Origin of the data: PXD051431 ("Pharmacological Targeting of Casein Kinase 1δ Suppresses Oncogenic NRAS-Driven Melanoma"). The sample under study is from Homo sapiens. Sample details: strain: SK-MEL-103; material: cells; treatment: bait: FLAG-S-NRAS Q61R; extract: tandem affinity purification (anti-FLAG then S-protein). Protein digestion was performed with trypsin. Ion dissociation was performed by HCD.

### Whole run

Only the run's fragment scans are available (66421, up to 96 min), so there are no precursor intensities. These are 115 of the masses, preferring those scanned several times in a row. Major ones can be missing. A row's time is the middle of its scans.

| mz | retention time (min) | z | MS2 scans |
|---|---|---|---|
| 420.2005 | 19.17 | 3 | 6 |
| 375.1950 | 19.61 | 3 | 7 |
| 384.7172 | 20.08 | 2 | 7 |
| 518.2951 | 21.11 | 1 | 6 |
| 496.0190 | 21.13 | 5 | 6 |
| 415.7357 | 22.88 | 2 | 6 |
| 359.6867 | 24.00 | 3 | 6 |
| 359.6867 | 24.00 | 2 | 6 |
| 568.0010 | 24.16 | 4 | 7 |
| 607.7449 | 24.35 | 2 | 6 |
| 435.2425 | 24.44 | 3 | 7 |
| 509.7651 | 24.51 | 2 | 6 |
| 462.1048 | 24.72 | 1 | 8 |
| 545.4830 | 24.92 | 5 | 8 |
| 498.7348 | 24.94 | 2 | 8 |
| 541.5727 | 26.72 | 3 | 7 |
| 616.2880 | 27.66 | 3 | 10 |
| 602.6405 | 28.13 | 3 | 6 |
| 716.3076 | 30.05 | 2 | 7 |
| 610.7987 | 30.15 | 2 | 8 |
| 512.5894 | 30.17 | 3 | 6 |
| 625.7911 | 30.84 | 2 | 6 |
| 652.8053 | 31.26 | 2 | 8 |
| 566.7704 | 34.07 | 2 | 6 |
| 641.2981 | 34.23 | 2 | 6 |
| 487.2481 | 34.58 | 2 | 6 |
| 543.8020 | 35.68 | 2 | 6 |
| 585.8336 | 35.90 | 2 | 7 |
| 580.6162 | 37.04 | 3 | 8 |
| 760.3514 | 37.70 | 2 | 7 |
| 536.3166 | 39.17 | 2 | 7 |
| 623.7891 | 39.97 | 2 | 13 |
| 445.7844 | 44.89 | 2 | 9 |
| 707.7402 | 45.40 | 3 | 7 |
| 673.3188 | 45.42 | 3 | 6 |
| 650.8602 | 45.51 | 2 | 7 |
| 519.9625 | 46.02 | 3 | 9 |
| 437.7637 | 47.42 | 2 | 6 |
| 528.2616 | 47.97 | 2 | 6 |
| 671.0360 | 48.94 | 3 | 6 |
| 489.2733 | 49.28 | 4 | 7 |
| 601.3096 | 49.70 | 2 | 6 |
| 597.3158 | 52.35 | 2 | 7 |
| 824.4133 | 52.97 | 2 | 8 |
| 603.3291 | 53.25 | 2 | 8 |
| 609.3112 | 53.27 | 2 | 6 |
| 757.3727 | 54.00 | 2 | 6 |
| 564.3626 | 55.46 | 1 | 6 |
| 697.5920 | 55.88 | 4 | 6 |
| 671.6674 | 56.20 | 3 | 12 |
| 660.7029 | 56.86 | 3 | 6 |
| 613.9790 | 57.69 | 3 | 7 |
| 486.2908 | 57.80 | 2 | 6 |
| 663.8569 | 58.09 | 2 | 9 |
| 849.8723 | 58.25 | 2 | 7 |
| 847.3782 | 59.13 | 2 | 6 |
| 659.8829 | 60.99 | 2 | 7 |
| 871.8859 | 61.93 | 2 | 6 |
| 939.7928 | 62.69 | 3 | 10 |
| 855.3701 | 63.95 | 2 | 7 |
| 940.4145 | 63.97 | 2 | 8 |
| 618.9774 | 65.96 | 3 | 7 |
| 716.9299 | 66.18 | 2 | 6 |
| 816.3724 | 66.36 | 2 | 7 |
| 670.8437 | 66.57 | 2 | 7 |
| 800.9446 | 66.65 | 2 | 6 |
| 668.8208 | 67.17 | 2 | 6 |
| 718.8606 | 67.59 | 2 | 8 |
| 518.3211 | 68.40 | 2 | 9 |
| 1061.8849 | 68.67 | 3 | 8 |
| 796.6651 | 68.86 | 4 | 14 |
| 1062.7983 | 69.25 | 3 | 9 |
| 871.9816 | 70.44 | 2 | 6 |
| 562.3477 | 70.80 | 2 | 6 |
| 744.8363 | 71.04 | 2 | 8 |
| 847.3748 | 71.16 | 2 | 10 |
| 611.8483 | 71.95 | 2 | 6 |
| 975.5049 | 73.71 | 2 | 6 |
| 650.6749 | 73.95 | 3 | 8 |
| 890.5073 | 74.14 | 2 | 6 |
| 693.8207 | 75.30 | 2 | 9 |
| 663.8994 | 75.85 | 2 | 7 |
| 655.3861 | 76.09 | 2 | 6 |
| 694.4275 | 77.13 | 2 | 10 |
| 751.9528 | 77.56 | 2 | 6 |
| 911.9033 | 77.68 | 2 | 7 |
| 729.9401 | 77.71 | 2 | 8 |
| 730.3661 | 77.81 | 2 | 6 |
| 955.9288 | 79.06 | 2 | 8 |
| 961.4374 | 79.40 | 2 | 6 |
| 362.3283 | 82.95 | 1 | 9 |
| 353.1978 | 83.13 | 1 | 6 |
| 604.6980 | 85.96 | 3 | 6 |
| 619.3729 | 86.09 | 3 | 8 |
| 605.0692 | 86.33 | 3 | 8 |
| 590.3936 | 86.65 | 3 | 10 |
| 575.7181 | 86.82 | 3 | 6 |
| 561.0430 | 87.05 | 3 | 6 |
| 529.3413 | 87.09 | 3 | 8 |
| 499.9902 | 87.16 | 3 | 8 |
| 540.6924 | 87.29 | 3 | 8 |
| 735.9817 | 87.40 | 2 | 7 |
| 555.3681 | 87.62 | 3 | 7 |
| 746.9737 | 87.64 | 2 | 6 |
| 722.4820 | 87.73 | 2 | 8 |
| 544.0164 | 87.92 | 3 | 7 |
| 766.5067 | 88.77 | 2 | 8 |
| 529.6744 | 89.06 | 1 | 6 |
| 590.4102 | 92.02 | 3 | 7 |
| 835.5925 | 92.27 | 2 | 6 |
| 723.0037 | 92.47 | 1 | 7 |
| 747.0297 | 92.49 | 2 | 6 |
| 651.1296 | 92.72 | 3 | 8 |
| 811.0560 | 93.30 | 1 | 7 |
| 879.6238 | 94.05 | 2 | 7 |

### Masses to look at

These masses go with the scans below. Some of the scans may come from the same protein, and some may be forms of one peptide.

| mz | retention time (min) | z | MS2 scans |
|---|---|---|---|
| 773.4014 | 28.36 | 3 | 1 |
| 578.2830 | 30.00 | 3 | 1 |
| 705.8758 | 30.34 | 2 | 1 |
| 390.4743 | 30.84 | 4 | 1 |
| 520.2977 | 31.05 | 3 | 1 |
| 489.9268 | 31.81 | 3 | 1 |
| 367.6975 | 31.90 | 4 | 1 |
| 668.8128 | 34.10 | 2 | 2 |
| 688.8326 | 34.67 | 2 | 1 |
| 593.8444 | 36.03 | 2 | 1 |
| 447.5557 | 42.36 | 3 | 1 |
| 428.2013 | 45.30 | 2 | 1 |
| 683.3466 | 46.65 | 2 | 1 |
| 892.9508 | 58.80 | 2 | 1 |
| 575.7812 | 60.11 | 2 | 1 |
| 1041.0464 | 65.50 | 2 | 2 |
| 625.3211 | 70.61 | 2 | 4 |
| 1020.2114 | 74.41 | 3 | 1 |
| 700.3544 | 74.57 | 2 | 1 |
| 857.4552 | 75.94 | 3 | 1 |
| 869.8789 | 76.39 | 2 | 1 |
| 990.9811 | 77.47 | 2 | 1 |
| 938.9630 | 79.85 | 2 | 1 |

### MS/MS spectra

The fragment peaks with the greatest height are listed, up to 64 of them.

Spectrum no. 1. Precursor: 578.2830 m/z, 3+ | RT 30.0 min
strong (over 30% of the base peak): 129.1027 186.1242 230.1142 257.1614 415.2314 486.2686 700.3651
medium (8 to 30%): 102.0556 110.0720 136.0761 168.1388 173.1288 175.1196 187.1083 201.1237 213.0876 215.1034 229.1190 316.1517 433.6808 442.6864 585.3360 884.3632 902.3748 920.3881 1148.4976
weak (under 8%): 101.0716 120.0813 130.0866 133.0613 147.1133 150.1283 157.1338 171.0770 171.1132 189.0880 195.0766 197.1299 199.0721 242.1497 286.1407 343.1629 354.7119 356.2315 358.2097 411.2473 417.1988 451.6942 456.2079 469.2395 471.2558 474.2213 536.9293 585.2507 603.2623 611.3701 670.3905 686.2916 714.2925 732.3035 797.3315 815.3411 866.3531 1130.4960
Annotated peaks:
133.06  y1
230.11  y2
358.21  y3
415.23  y4
486.27  y5
585.34  y6
700.37  y7
474.22  b4
603.26  b5
732.30  b6
920.39  b8
1148.50  b10
213.09  y2-NH3
469.24  y5-NH3
199.07  b2-H2O
456.21  b4-H2O
585.25  b5-H2O
714.29  b6-H2O
815.34  b7-H2O
902.37  b8-H2O
451.69  b8-H2O++
1130.50  b10-H2O
102.06  a1
189.09  a2
171.11  internal VA
173.13  internal SI-CO
186.12  internal GK
187.11  internal DV-CO
201.12  internal SI
215.10  internal DV
229.12  internal ID
257.16  internal AGK
286.14  internal DVA
316.15  internal SID
343.16  internal DVAG
356.23  internal VAGK
417.20  internal TSID
Sequences that fit:
1. ESKEEETSIDVAGKPN [0.99]
Source protein: Monocarboxylate transporter 1 (SLC16A1, P53985)

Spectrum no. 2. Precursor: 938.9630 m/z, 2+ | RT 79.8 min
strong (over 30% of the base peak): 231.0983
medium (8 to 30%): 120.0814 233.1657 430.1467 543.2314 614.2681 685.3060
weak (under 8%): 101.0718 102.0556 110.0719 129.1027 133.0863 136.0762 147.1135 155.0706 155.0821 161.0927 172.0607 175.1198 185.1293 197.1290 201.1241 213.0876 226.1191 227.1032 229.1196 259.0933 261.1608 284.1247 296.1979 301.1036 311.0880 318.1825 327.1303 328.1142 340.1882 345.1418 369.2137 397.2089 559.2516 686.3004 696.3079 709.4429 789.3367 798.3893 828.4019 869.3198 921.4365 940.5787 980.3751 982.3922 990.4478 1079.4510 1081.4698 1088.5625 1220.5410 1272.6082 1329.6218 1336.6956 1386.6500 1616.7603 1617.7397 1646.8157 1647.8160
Annotated peaks:
231.10  y2
345.14  y3
789.34  y7
1220.54  y10
261.16  b2
318.18  b3
1088.56  b9
1646.82  b14
213.09  y2-H2O
327.13  y3-H2O
328.11  y3-NH3
233.17  a2
155.08  internal GP
227.10  internal PE
284.12  internal GPE
340.19  internal PEI
397.21  internal LGPE
559.25  internal PEFAN
102.06  imm E
110.07  imm H
120.08  imm F
1647.82  b14 iso1
Sequences that fit:
1. FLGPEIFFHPEFANPD [0.65]
Source protein: Actin-related protein 3 (ACTR3, P61158) (or a close relative), if the peptide is right

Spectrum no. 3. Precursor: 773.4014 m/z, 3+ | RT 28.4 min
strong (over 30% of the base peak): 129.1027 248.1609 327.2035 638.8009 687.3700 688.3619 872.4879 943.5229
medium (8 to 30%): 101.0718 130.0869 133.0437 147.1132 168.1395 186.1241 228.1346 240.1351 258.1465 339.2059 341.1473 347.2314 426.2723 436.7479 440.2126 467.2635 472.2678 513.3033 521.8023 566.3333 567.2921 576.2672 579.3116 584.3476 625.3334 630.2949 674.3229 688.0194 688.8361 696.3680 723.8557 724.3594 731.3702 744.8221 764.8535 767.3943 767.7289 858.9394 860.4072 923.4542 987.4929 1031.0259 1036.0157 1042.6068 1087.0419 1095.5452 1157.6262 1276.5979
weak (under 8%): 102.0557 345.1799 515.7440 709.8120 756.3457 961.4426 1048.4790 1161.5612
Annotated peaks:
147.11  y1
248.16  y2
347.23  y3
687.37  y6
872.49  y8
436.75  y8++
943.52  y9
472.27  y9++
1042.61  y10
521.80  y10++
1157.63  y11
579.31  y11++
858.94  y16++
923.45  y17++
987.49  y18++
1031.03  y19++
1095.55  y20++
258.15  b2
345.18  b3
731.37  b6
860.41  b7
961.44  b8
1048.48  b9
1161.56  b10
1276.60  b11
638.80  b11++
723.86  b13++
1036.02  b19++
129.10  y1-H2O
130.09  y1-NH3
1087.04  y20-NH3++
240.14  b2-H2O
228.13  b4-H2O++
515.74  b9-H2O++
630.29  b11-NH3++
767.39  precursor-H2O+++
767.73  precursor-NH3+++
186.12  internal GK
341.15  internal PNE
440.21  internal PNEV
102.06  imm E
724.36  b13++ iso1
Sequences that fit:
1. KESKEEETSIDVAGKPNEVTK [0.99]
Source protein: Monocarboxylate transporter 1 (SLC16A1, P53985)

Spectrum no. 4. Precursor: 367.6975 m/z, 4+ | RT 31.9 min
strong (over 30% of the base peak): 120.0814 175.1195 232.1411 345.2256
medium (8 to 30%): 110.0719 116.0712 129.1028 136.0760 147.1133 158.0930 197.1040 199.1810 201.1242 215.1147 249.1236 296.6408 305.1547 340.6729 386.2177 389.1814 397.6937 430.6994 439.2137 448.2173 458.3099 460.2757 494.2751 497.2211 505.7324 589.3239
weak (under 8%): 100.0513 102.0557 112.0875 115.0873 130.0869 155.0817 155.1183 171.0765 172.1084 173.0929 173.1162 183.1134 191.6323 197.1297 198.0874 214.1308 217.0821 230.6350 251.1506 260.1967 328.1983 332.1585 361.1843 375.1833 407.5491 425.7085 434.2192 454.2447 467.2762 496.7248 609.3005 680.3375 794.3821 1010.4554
Annotated peaks:
175.12  y1
232.14  y2
345.23  y3
173.12  y3++
458.31  y4
494.28  b4
609.30  b5
305.15  b5++
680.34  b6
340.67  b6++
794.38  b7
397.69  b7++
448.22  b8++
1010.46  b9
505.73  b9++
375.18  b10+++
158.09  y1-NH3
214.13  y2-H2O
215.11  y2-NH3
328.20  y3-NH3
296.64  b5-NH3++
332.16  b6-NH3++
389.18  b7-NH3++
439.21  b8-H2O++
496.72  b9-H2O++
497.22  b9-NH3++
217.08  internal TD
251.15  internal LH
110.07  imm H
112.09  imm R-NH3
Sequences that fit:
1. KDLHDANTDLIGR [0.99]
Source protein: Monocarboxylate transporter 1 (SLC16A1, P53985)

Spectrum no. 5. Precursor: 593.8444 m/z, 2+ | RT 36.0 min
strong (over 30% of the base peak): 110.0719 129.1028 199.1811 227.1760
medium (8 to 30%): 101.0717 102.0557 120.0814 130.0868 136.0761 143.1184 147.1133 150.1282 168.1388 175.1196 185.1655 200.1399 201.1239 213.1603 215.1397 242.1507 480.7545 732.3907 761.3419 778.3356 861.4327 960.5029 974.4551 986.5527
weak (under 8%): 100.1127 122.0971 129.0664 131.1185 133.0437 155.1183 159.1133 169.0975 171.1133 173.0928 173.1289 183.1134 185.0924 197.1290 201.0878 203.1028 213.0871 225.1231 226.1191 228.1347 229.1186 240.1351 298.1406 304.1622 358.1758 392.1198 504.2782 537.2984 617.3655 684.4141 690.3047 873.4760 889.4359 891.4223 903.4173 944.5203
Annotated peaks:
147.11  y1
504.28  y4
617.37  y5
732.39  y6
861.43  y7
960.50  y8
480.75  y8++
537.30  y9++
227.18  b2
129.10  y1-H2O
130.09  y1-NH3
199.18  a2
358.18  internal NKD
102.06  imm E
Sequences that fit:
1. LLVEDINKDK [0.99]
Source protein: Zinc transporter ZIP10 (SLC39A10, Q9ULF5)

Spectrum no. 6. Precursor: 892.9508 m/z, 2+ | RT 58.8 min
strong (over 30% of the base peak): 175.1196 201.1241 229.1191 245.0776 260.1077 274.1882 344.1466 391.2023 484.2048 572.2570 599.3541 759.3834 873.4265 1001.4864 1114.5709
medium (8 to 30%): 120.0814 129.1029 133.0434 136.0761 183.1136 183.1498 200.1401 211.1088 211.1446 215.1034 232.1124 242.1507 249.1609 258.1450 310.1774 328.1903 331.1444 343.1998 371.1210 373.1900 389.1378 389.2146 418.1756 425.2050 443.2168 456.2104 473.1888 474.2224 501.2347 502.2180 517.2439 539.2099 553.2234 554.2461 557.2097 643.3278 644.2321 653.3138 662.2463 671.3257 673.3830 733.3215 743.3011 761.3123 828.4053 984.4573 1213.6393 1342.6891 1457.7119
Annotated peaks:
175.12  y1
274.19  y2
389.21  y3
599.35  y5
759.38  y6
873.43  y7
1001.49  y8
1114.57  y9
1213.64  y10
1342.69  y11
1457.71  y12
229.12  b2
328.19  b3
443.22  b4
572.26  b5
671.33  b6
984.46  y8-NH3
211.11  b2-H2O
310.18  b3-H2O
425.21  b4-H2O
554.25  b5-H2O
653.31  b6-H2O
201.12  a2
643.33  a6
183.15  internal PI-CO
211.14  internal PI
215.10  internal VD
242.15  internal IQ
245.08  internal DE
344.15  internal VDE
133.04  imm C(cam)
Sequences that fit:
1. EVVDEVIQNC(cam)PIDVR [0.99]
Source protein: Actin-related protein 3 (ACTR3, P61158)

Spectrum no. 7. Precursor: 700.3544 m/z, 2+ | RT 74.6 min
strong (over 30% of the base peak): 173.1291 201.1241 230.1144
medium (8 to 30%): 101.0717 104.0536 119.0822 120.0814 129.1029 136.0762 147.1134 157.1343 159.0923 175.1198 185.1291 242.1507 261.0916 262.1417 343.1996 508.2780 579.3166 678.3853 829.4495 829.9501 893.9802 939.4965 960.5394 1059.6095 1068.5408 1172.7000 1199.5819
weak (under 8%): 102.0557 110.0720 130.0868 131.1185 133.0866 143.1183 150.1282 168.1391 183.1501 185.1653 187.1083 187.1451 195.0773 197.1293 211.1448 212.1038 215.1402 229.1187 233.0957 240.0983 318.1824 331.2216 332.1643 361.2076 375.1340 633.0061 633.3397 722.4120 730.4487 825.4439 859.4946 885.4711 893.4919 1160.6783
Annotated peaks:
147.11  y1
262.14  y2
361.21  y3
508.28  y4
579.32  y5
678.39  y6
939.50  y8
1068.54  y9
1199.58  y10
201.12  b2
332.16  b3
129.10  y1-H2O
130.09  y1-NH3
343.20  y3-H2O
173.13  a2
233.10  internal ME-CO
261.09  internal ME
318.18  internal FVA
375.13  internal MEN
102.06  imm E
104.05  imm M
120.08  imm F
Sequences that fit:
1. TVMENFVAFVDK [0.99]
Source protein: Albumin (ALB, P02769, Bos taurus), a common contaminant

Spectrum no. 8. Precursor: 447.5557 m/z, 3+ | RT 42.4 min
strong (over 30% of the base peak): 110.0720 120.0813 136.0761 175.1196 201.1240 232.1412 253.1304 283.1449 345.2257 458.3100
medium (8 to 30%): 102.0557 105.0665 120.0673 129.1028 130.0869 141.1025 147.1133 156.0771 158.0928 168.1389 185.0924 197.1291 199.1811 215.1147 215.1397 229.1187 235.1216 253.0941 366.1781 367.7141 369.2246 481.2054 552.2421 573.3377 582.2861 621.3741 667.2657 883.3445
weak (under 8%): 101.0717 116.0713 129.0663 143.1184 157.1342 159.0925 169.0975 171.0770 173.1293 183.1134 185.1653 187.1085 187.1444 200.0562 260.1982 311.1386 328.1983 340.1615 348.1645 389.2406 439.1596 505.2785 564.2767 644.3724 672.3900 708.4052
Compared with scan 4, this peptide measures about 127.12 Da lighter. The peaks in common include scan 4's y1, y2, y3 and y4. Moved by the same mass: that scan's b7 to 667.27 (b6 here), b9 to 883.34 (b8 here).
Annotated peaks:
175.12  y1
232.14  y2
345.23  y3
458.31  y4
573.34  y5
229.12  b2
366.18  b3
481.21  b4
552.24  b5
667.27  b6
883.34  b8
158.09  y1-NH3
215.11  y2-NH3
328.20  y3-NH3
348.16  b3-H2O
201.12  a2
253.09  internal HD
439.16  internal HDAN(deam)
110.07  imm H
Sequences that fit:
1. DLHDAN(deam)TDLIGR [0.98]
Source protein: Monocarboxylate transporter 1 (SLC16A1, P53985)

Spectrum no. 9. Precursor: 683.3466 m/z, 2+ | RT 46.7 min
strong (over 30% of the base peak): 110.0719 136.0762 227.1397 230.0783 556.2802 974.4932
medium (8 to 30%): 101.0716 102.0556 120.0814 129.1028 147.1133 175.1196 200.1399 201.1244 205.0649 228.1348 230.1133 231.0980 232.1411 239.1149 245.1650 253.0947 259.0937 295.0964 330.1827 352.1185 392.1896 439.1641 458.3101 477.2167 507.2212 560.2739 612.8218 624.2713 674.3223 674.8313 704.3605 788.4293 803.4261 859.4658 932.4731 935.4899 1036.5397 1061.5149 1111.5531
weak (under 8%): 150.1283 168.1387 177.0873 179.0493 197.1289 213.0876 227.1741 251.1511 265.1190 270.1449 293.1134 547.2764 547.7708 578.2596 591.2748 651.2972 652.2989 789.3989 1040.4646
Against scan 8, the neutral mass is about 25.03 Da heavier. Recurring here: that scan's y1, y2 and y4.
Annotated peaks:
175.12  y1
232.14  y2
458.31  y4
788.43  y7
859.47  y8
974.49  y9
1111.55  y10
556.28  y10++
612.82  y11++
392.19  b3
507.22  b4
578.26  b5
547.28  y10-H2O++
547.77  y10-NH3++
227.14  a2
674.83  precursor-NH3++
227.17  internal LI
251.15  internal LH
253.09  internal HD
110.07  imm H
Sequences that fit:
1. (+26)-DLHDANTDLIGR [0.85]
Source protein: Monocarboxylate transporter 1 (SLC16A1, P53985)

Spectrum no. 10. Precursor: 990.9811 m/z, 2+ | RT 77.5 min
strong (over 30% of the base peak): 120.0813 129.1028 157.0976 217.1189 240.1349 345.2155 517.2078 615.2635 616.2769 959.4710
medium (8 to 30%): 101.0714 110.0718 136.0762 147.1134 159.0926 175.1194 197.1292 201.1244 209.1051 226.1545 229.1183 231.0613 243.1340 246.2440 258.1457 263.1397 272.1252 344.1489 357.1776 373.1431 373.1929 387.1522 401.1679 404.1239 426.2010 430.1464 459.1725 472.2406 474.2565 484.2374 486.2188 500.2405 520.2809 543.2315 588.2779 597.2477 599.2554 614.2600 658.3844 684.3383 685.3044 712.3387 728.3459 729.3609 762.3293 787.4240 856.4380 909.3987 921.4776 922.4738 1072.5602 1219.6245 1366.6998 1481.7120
Annotated peaks:
217.12  y2
345.22  y3
474.26  y4
658.38  y6
787.42  y7
959.47  y9
1072.56  y10
1219.62  y11
1366.70  y12
1481.71  y13
157.10  b2
272.13  b3
387.15  b4
500.24  b5
615.26  b6
762.33  b7
909.40  b8
597.25  b6-H2O
129.10  a2
472.24  a5
201.12  internal DL-CO
226.15  internal KP
229.12  internal DL
231.06  internal DD
240.13  internal EK-H2O
243.13  internal IE
258.15  internal EK
344.15  internal DDL
459.17  internal DDLD
120.08  imm F
Sequences that fit:
1. GVDDLDFFIGDEAIEKPT [0.99]
Source protein: Actin-related protein 3 (ACTR3, P61158)

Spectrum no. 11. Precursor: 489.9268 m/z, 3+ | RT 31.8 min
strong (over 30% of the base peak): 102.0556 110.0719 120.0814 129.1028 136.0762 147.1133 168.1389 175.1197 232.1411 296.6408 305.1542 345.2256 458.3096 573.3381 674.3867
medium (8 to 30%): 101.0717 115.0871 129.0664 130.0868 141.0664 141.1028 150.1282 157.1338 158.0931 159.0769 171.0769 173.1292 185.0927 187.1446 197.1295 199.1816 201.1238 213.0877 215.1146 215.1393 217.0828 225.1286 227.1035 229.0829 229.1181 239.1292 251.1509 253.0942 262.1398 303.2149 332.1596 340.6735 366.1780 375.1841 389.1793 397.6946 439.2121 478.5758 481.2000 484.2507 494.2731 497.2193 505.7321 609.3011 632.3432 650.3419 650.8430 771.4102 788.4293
Same neutral mass as scan 4, in a different charge state and at about the same time. Shared peaks include that scan's b5++, b6++, b7++, b9++, y1, y2, y3 and y4.
Annotated peaks:
175.12  y1
232.14  y2
345.23  y3
458.31  y4
573.34  y5
674.39  y6
788.43  y7
494.27  b4
609.30  b5
305.15  b5++
340.67  b6++
397.69  b7++
505.73  b9++
158.09  y1-NH3
215.11  y2-NH3
227.10  b2-NH3
239.13  b4-NH3++
296.64  b5-NH3++
332.16  b6-NH3++
389.18  b7-NH3++
439.21  b8-H2O++
497.22  b9-NH3++
484.25  precursor-NH3+++
201.12  internal DL-CO
217.08  internal TD
229.12  internal DL
251.15  internal LH
253.09  internal HD
366.18  internal DLH
110.07  imm H
Sequences that fit:
1. KDLHDANTDLIGR [0.99]
Source protein: Monocarboxylate transporter 1 (SLC16A1, P53985)

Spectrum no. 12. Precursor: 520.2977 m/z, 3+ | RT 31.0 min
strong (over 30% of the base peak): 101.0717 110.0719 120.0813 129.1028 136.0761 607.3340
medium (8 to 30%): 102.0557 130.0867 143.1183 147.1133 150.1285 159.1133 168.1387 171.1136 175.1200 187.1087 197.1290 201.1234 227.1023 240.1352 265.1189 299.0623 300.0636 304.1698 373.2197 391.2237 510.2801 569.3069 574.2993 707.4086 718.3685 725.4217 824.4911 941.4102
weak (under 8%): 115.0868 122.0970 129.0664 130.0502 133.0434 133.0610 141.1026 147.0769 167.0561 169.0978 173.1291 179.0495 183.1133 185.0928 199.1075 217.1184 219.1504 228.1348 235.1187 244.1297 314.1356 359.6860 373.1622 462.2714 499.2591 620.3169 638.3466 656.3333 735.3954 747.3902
Annotated peaks:
217.12  y2
373.22  y3
510.28  y4
607.33  y5
304.17  y5++
735.40  y6
574.30  y10++
638.35  y11++
171.11  b2
725.42  b7
824.49  b8
102.06  y1-H2O
199.11  y2-H2O
718.37  y6-NH3
359.69  y6-NH3++
707.41  b7-H2O
143.12  a2
314.14  internal PES
391.22  internal PHR
101.07  imm Q
110.07  imm H
Sequences that fit:
1. LGIKPESVQPHRPT [0.99]
Source protein: Cysteine and glycine-rich protein 2 (CSRP2, Q16527)

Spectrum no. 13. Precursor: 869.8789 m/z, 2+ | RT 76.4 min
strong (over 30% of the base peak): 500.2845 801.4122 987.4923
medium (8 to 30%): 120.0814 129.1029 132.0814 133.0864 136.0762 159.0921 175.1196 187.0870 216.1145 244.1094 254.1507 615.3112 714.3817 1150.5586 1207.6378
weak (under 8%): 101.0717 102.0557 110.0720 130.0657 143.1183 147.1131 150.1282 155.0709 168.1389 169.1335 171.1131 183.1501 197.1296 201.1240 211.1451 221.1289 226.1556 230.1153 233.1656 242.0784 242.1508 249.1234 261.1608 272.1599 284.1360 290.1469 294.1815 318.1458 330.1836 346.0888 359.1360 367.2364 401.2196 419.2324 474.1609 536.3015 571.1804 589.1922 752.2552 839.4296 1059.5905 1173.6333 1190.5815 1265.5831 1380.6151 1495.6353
Annotated peaks:
175.12  y1
290.15  y2
500.28  y4
615.31  y5
714.38  y6
801.41  y7
987.49  y8
1150.56  y9
1265.58  y10
1380.62  y11
1495.64  y12
244.11  b2
359.14  b3
474.16  b4
589.19  b5
752.26  b6
571.18  b5-H2O
216.11  a2
183.15  internal PL-CO
211.15  internal PL
346.09  internal DDD
136.08  imm Y
159.09  imm W
Sequences that fit:
1. GWDDDYWSVDPLDR [0.99]
Source protein: Gelsolin (GSN, P06396)

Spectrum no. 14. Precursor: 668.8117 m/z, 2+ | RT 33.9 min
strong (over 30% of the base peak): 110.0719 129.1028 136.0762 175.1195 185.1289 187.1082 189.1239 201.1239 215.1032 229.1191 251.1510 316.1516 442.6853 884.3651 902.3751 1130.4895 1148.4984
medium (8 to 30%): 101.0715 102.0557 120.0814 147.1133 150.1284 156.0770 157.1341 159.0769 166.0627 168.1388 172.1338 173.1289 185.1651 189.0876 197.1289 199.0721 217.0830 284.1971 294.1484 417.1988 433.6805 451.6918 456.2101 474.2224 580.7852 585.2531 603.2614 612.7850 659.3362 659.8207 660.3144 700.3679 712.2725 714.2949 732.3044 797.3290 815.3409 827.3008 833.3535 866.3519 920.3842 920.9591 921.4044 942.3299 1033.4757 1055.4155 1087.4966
Against scan 1, the neutral mass is about 396.22 Da lighter. Shared peaks include that scan's b4, b5, b6, b8 and b10. Shifted by that mass: that scan's y6 to 189.12 (y2 here).
Annotated peaks:
189.12  y2
217.08  b2
474.22  b4
603.26  b5
732.30  b6
833.35  b7
920.38  b8
1033.48  b9
1148.50  b10
199.07  b2-H2O
456.21  b4-H2O
585.25  b5-H2O
714.29  b6-H2O
815.34  b7-H2O
902.38  b8-H2O
451.69  b8-H2O++
1130.49  b10-H2O
102.06  a1
189.09  a2
316.15  internal SID
417.20  internal TSID
Sequences that fit:
1. ESKEEETSIDVA [0.99]
Source protein: Monocarboxylate transporter 1 (SLC16A1, P53985)

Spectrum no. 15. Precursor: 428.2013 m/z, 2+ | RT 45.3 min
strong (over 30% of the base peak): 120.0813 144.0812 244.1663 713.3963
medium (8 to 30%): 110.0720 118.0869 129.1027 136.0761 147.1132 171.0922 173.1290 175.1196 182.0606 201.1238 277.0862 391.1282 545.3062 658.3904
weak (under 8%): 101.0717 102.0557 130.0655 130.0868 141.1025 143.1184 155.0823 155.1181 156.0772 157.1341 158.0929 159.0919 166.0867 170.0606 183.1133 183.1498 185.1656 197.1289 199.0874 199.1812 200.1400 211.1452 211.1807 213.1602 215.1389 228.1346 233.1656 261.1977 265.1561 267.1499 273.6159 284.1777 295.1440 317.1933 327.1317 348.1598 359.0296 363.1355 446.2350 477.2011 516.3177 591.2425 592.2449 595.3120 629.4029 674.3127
Annotated peaks:
118.09  y1
265.16  y2
201.12  b2
348.16  b3
477.20  b4
591.24  b5
183.11  b2-H2O
674.31  b6-CH4SO
173.13  a2
391.13  internal M(ox)EN
102.06  imm E
120.08  imm F
Sequences that fit:
1. TVM(ox)ENFV [0.70]
Source protein: Albumin (ALB, P02769, Bos taurus), a common contaminant, if the peptide is right

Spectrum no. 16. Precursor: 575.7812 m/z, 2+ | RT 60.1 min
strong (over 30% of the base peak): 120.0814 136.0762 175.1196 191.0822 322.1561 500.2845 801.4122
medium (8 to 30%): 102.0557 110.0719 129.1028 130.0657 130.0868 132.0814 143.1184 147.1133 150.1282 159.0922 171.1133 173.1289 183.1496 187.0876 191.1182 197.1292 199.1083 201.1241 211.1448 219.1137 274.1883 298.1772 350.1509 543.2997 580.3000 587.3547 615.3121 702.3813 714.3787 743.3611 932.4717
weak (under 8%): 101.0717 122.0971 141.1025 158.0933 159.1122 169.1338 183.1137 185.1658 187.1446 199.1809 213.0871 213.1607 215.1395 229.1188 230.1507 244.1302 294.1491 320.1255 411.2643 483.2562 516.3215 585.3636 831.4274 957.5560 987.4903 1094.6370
Against scan 13, the neutral mass is about 588.20 Da lighter. Shared peaks include that scan's y1, y4, y5, y6, y7 and y8.
Annotated peaks:
175.12  y1
500.28  y4
615.31  y5
714.38  y6
801.41  y7
987.49  y8
350.15  b2
158.09  y1-NH3
483.26  y4-NH3
322.16  a2
183.15  internal PL-CO
201.12  internal LD-CO
211.14  internal PL
213.09  internal DP
229.12  internal LD
136.08  imm Y
159.09  imm W
Sequences that fit:
1. YWSVDPLDR [0.99]
Source protein: Gelsolin (GSN, P06396)

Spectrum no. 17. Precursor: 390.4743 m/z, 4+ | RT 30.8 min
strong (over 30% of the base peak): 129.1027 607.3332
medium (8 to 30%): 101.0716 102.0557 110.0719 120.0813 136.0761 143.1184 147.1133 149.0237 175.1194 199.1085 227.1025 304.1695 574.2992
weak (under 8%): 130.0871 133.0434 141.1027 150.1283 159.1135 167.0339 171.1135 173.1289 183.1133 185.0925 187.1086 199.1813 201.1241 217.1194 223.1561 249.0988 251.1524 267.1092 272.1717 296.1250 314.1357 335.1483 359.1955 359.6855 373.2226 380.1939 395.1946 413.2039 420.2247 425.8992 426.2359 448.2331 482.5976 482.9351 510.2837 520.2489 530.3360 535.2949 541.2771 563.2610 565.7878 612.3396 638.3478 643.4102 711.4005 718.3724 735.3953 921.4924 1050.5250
The same neutral mass as scan 12, in a different charge state and at about the same time. Recurring here: that scan's y2, y3, y4, y5, y5++, y6, y10++ and y11++.
Annotated peaks:
217.12  y2
373.22  y3
510.28  y4
607.33  y5
304.17  y5++
735.40  y6
921.49  y8
1050.53  y9
574.30  y10++
638.35  y11++
425.90  y11+++
482.60  y13+++
171.11  b2
102.06  y1-H2O
199.11  y2-H2O
718.37  y6-NH3
359.20  y6-H2O++
359.69  y6-NH3++
565.79  y10-NH3++
711.40  b13-H2O++
143.12  a2
296.13  internal PES-H2O
314.14  internal PES
413.20  internal PESV
101.07  imm Q
110.07  imm H
426.24  y11+++ iso1
482.94  y13+++ iso1
Sequences that fit:
1. LGIKPESVQPHRPT [0.99]
Source protein: Cysteine and glycine-rich protein 2 (CSRP2, Q16527)

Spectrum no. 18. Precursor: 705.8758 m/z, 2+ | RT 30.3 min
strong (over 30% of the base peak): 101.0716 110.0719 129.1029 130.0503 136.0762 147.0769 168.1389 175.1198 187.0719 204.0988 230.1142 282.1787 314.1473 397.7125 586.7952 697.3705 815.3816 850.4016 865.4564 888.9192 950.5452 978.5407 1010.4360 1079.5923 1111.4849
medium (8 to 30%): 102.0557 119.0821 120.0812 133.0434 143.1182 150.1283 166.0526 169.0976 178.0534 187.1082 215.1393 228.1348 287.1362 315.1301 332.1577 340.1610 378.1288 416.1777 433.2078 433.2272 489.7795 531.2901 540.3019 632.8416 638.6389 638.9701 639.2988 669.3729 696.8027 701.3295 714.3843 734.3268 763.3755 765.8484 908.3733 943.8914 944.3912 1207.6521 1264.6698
Annotated peaks:
147.08  y1
204.10  y2
332.16  y3
433.21  y4
714.38  y7
697.37  b7
397.71  b8++
865.46  b9
433.23  b9++
978.54  b10
489.78  b10++
1079.59  b11
540.30  b11++
1207.65  b12
1264.67  b13
632.84  b13++
130.05  y1-NH3
187.07  y2-NH3
314.15  y3-H2O
315.13  y3-NH3
416.18  y4-NH3
531.29  b11-H2O++
669.37  a7
950.55  a10
287.14  internal TQG
101.07  imm Q
Sequences that fit:
1. SPRPTSAPAITQGQ [0.99]
Source protein: Protein 4.1 (EPB41, P11171)

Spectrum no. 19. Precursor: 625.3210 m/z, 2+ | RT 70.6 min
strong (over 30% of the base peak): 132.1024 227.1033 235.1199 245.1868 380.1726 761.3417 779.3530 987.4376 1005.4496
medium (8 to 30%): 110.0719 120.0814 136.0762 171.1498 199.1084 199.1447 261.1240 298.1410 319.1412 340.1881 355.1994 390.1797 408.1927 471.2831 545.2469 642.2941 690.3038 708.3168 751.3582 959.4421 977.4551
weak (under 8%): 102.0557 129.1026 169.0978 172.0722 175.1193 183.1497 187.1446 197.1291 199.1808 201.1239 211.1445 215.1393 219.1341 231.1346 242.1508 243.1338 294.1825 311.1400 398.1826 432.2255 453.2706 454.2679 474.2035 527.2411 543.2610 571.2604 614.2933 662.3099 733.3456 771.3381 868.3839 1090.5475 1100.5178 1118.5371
Annotated peaks:
132.10  y1
245.19  y2
471.28  y4
235.12  b2
398.18  b3
545.25  b4
708.32  b5
779.35  b6
390.18  b6++
1005.45  b8
1118.54  b9
453.27  y4-H2O
380.17  b3-H2O
527.24  b4-H2O
690.30  b5-H2O
761.34  b6-H2O
987.44  b8-H2O
1100.52  b9-H2O
751.36  a6
977.46  a8
169.10  internal AP
199.11  internal PE-CO
215.14  internal EL-CO
227.10  internal PE
243.13  internal EL
261.12  internal PY
298.14  internal APE
311.14  internal YF
340.19  internal PEL
408.19  internal PYF
474.20  internal YFY
571.26  internal PYFY
642.29  internal PYFYA
102.06  imm E
110.07  imm H
120.08  imm F
136.08  imm Y
Sequences that fit:
1. HPYFYAPELL [0.99]
Source protein: Albumin (ALB, P02769, Bos taurus), a common contaminant

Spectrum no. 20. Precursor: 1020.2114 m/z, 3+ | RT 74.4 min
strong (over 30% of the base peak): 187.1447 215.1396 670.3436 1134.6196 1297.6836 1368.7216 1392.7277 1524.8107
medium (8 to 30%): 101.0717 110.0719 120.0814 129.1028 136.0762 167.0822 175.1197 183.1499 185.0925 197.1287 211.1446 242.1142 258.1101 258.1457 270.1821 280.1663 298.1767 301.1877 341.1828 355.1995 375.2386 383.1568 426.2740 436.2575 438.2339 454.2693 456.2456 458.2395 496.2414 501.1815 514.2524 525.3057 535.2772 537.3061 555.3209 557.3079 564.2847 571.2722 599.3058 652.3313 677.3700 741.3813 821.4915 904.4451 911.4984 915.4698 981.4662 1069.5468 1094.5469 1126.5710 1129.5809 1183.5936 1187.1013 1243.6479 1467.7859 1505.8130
Annotated peaks:
564.28  y5
677.37  y6
1392.73  y13
1505.81  y14
1129.58  y22++
1187.10  y23++
1243.65  y24++
215.14  b2
129.10  y1-H2O
197.13  b2-H2O
298.18  b3-H2O
355.20  b4-H2O
456.25  b5-H2O
555.32  b6-H2O
187.14  a2
258.11  internal AEG
258.15  internal GTV
270.18  internal VIG
110.07  imm H
136.08  imm Y
Sequences that fit:
1. TLTGTVIDSGDGVTHVIPVAEGYVIGSC(cam)IK [0.90]
Source protein: Actin-related protein 3 (ACTR3, P61158)

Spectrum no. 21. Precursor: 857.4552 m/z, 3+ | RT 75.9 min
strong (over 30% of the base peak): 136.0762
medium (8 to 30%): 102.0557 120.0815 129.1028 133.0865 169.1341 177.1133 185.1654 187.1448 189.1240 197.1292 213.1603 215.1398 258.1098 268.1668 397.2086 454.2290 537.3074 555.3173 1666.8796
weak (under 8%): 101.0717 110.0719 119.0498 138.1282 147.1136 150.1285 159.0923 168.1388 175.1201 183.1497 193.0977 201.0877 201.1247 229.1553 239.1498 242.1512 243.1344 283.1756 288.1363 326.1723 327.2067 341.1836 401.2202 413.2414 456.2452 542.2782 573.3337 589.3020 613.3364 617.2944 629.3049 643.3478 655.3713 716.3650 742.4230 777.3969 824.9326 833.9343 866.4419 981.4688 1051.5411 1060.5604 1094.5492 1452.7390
Annotated peaks:
189.12  y2
215.14  b2
573.33  b6
777.40  b16++
1666.88  b17
833.93  b17++
1060.56  b22++
197.13  b2-H2O
456.25  b5-H2O
555.32  b6-H2O
824.93  b17-H2O++
1051.54  b22-H2O++
187.14  a2
185.17  internal VI-CO
201.09  internal AE
201.12  internal TV
213.16  internal VI
258.11  internal AEG
268.17  internal PVA
397.21  internal PVAE
454.23  internal PVAEG
617.29  internal PVAEGY
102.06  imm E
110.07  imm H
136.08  imm Y
Sequences that fit:
1. TLTGTVIDSGDGVTHVIPVAEGYVIG [0.60]
Source protein: Actin-related protein 3 (ACTR3, P61158), if the peptide is right

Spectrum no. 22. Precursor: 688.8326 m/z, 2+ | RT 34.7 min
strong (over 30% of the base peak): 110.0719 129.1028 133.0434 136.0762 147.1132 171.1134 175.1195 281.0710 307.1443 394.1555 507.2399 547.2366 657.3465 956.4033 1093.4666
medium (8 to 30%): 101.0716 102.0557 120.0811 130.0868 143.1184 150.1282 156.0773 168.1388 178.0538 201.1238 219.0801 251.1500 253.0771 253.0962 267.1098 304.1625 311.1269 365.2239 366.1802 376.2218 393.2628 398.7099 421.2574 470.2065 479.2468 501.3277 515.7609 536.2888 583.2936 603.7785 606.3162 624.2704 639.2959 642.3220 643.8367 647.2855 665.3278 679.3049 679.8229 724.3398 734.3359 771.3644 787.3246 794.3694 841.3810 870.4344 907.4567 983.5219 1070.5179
Annotated peaks:
147.11  y1
307.14  y2
470.21  y3
583.29  y4
841.38  y6
956.40  y7
1093.47  y8
547.24  y8++
603.78  y9++
639.30  y10++
171.11  b2
421.26  b4
536.29  b5
665.33  b6
794.37  b7
907.46  b8
1070.52  b9
129.10  y1-H2O
130.09  y1-NH3
143.12  a2
393.26  a4
679.82  precursor-H2O++
251.15  internal IH
253.10  internal HD
366.18  internal IHD
102.06  imm E
110.07  imm H
133.04  imm C(cam)
136.08  imm Y
Sequences that fit:
1. VAIHDEEIYC(cam)K [0.99]
Source protein: Cysteine and glycine-rich protein 2 (CSRP2, Q16527)

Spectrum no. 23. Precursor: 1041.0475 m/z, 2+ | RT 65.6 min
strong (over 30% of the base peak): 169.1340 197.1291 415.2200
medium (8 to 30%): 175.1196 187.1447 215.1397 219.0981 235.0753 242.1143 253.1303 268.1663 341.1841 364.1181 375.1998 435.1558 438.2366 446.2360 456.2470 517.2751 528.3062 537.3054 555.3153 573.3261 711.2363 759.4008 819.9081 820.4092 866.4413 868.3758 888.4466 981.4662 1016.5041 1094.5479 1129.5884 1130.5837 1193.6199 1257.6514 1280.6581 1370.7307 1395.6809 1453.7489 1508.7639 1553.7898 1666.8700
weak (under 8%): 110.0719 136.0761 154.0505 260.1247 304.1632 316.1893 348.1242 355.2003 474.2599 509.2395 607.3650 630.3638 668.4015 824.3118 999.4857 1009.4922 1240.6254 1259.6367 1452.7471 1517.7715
Annotated peaks:
219.10  y2
415.22  y4
528.31  y5
1193.62  y12
1280.66  y13
1395.68  y14
1508.76  y15
215.14  b2
316.19  b3
474.26  b5
573.33  b6
1553.79  b16
1666.87  b17
197.13  b2-H2O
355.20  b4-H2O
456.25  b5-H2O
555.32  b6-H2O
668.40  b7-H2O
187.14  a2
242.11  internal TGT-H2O
260.12  internal TGT
268.17  internal PVA
110.07  imm H
Sequences that fit:
1. TLTGTVIDSGDGVTHVIPVAE [0.99]
Source protein: Actin-related protein 3 (ACTR3, P61158)

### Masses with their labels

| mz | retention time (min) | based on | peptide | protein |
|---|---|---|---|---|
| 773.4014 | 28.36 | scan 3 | KESKEEETSIDVAGKPNEVTK | SLC16A1 |
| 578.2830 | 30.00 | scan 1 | ESKEEETSIDVAGKPN | SLC16A1 |
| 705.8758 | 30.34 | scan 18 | SPRPTSAPAITQGQ | EPB41 |
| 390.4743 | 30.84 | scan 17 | LGIKPESVQPHRPT | CSRP2 |
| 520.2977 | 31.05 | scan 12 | LGIKPESVQPHRPT | CSRP2 |
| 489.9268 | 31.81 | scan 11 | KDLHDANTDLIGR | SLC16A1 |
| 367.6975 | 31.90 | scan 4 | KDLHDANTDLIGR | SLC16A1 |
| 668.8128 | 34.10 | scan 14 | ESKEEETSIDVA | SLC16A1 |
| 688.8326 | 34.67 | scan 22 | VAIHDEEIYC(cam)K | CSRP2 |
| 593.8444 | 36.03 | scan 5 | LLVEDINKDK | SLC39A10 |
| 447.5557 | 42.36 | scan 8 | DLHDAN(deam)TDLIGR | SLC16A1 |
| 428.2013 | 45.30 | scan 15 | TVM(ox)ENFV (uncertain) | ALB of Bos taurus, a contaminant, if the peptide is right |
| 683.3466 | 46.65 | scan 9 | (+26)-DLHDANTDLIGR | SLC16A1 |
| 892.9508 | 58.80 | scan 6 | EVVDEVIQNC(cam)PIDVR | ACTR3 |
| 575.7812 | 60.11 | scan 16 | YWSVDPLDR | GSN |
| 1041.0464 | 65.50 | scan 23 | TLTGTVIDSGDGVTHVIPVAE | ACTR3 |
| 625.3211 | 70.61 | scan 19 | HPYFYAPELL | ALB of Bos taurus, a contaminant |
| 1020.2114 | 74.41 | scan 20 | TLTGTVIDSGDGVTHVIPVAEGYVIGSC(cam)IK | ACTR3 |
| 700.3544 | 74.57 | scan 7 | TVMENFVAFVDK | ALB of Bos taurus, a contaminant |
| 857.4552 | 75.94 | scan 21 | TLTGTVIDSGDGVTHVIPVAEGYVIG (uncertain) | ACTR3, if the peptide is right |
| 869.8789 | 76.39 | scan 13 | GWDDDYWSVDPLDR | GSN |
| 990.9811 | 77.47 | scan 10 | GVDDLDFFIGDEAIEKPT | ACTR3 |
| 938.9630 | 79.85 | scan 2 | FLGPEIFFHPEFANPD (uncertain) | ACTR3 (or a close relative), if the peptide is right |

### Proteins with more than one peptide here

- Scans 1, 3, 4, 8, 9, 11 and 14: 5 peptides of Monocarboxylate transporter 1 (SLC16A1, P53985). These scans cover residues 224-236 and 459-479 of its 500 residues.
- Scans 6, 10, 20 and 23: 4 peptides of Actin-related protein 3 (ACTR3, P61158). These scans cover residues 54-71, 162-191 and 298-312 of its 418 residues. Scans 2 and 21 may belong here too.
- Scans 7 and 19: 2 peptides of Albumin (ALB, P02769, Bos taurus), a common contaminant. These scans cover residues 169-178 and 569-580 of its 607 residues. Scan 15 may belong here too.
- Scans 12, 17 and 22: 2 peptides of Cysteine and glycine-rich protein 2 (CSRP2, Q16527). These scans cover residues 49-59 and 88-101 of its 193 residues.
- Scans 13 and 16: 2 peptides of Gelsolin (GSN, P06396). These scans cover residues 762-775 of its 782 residues.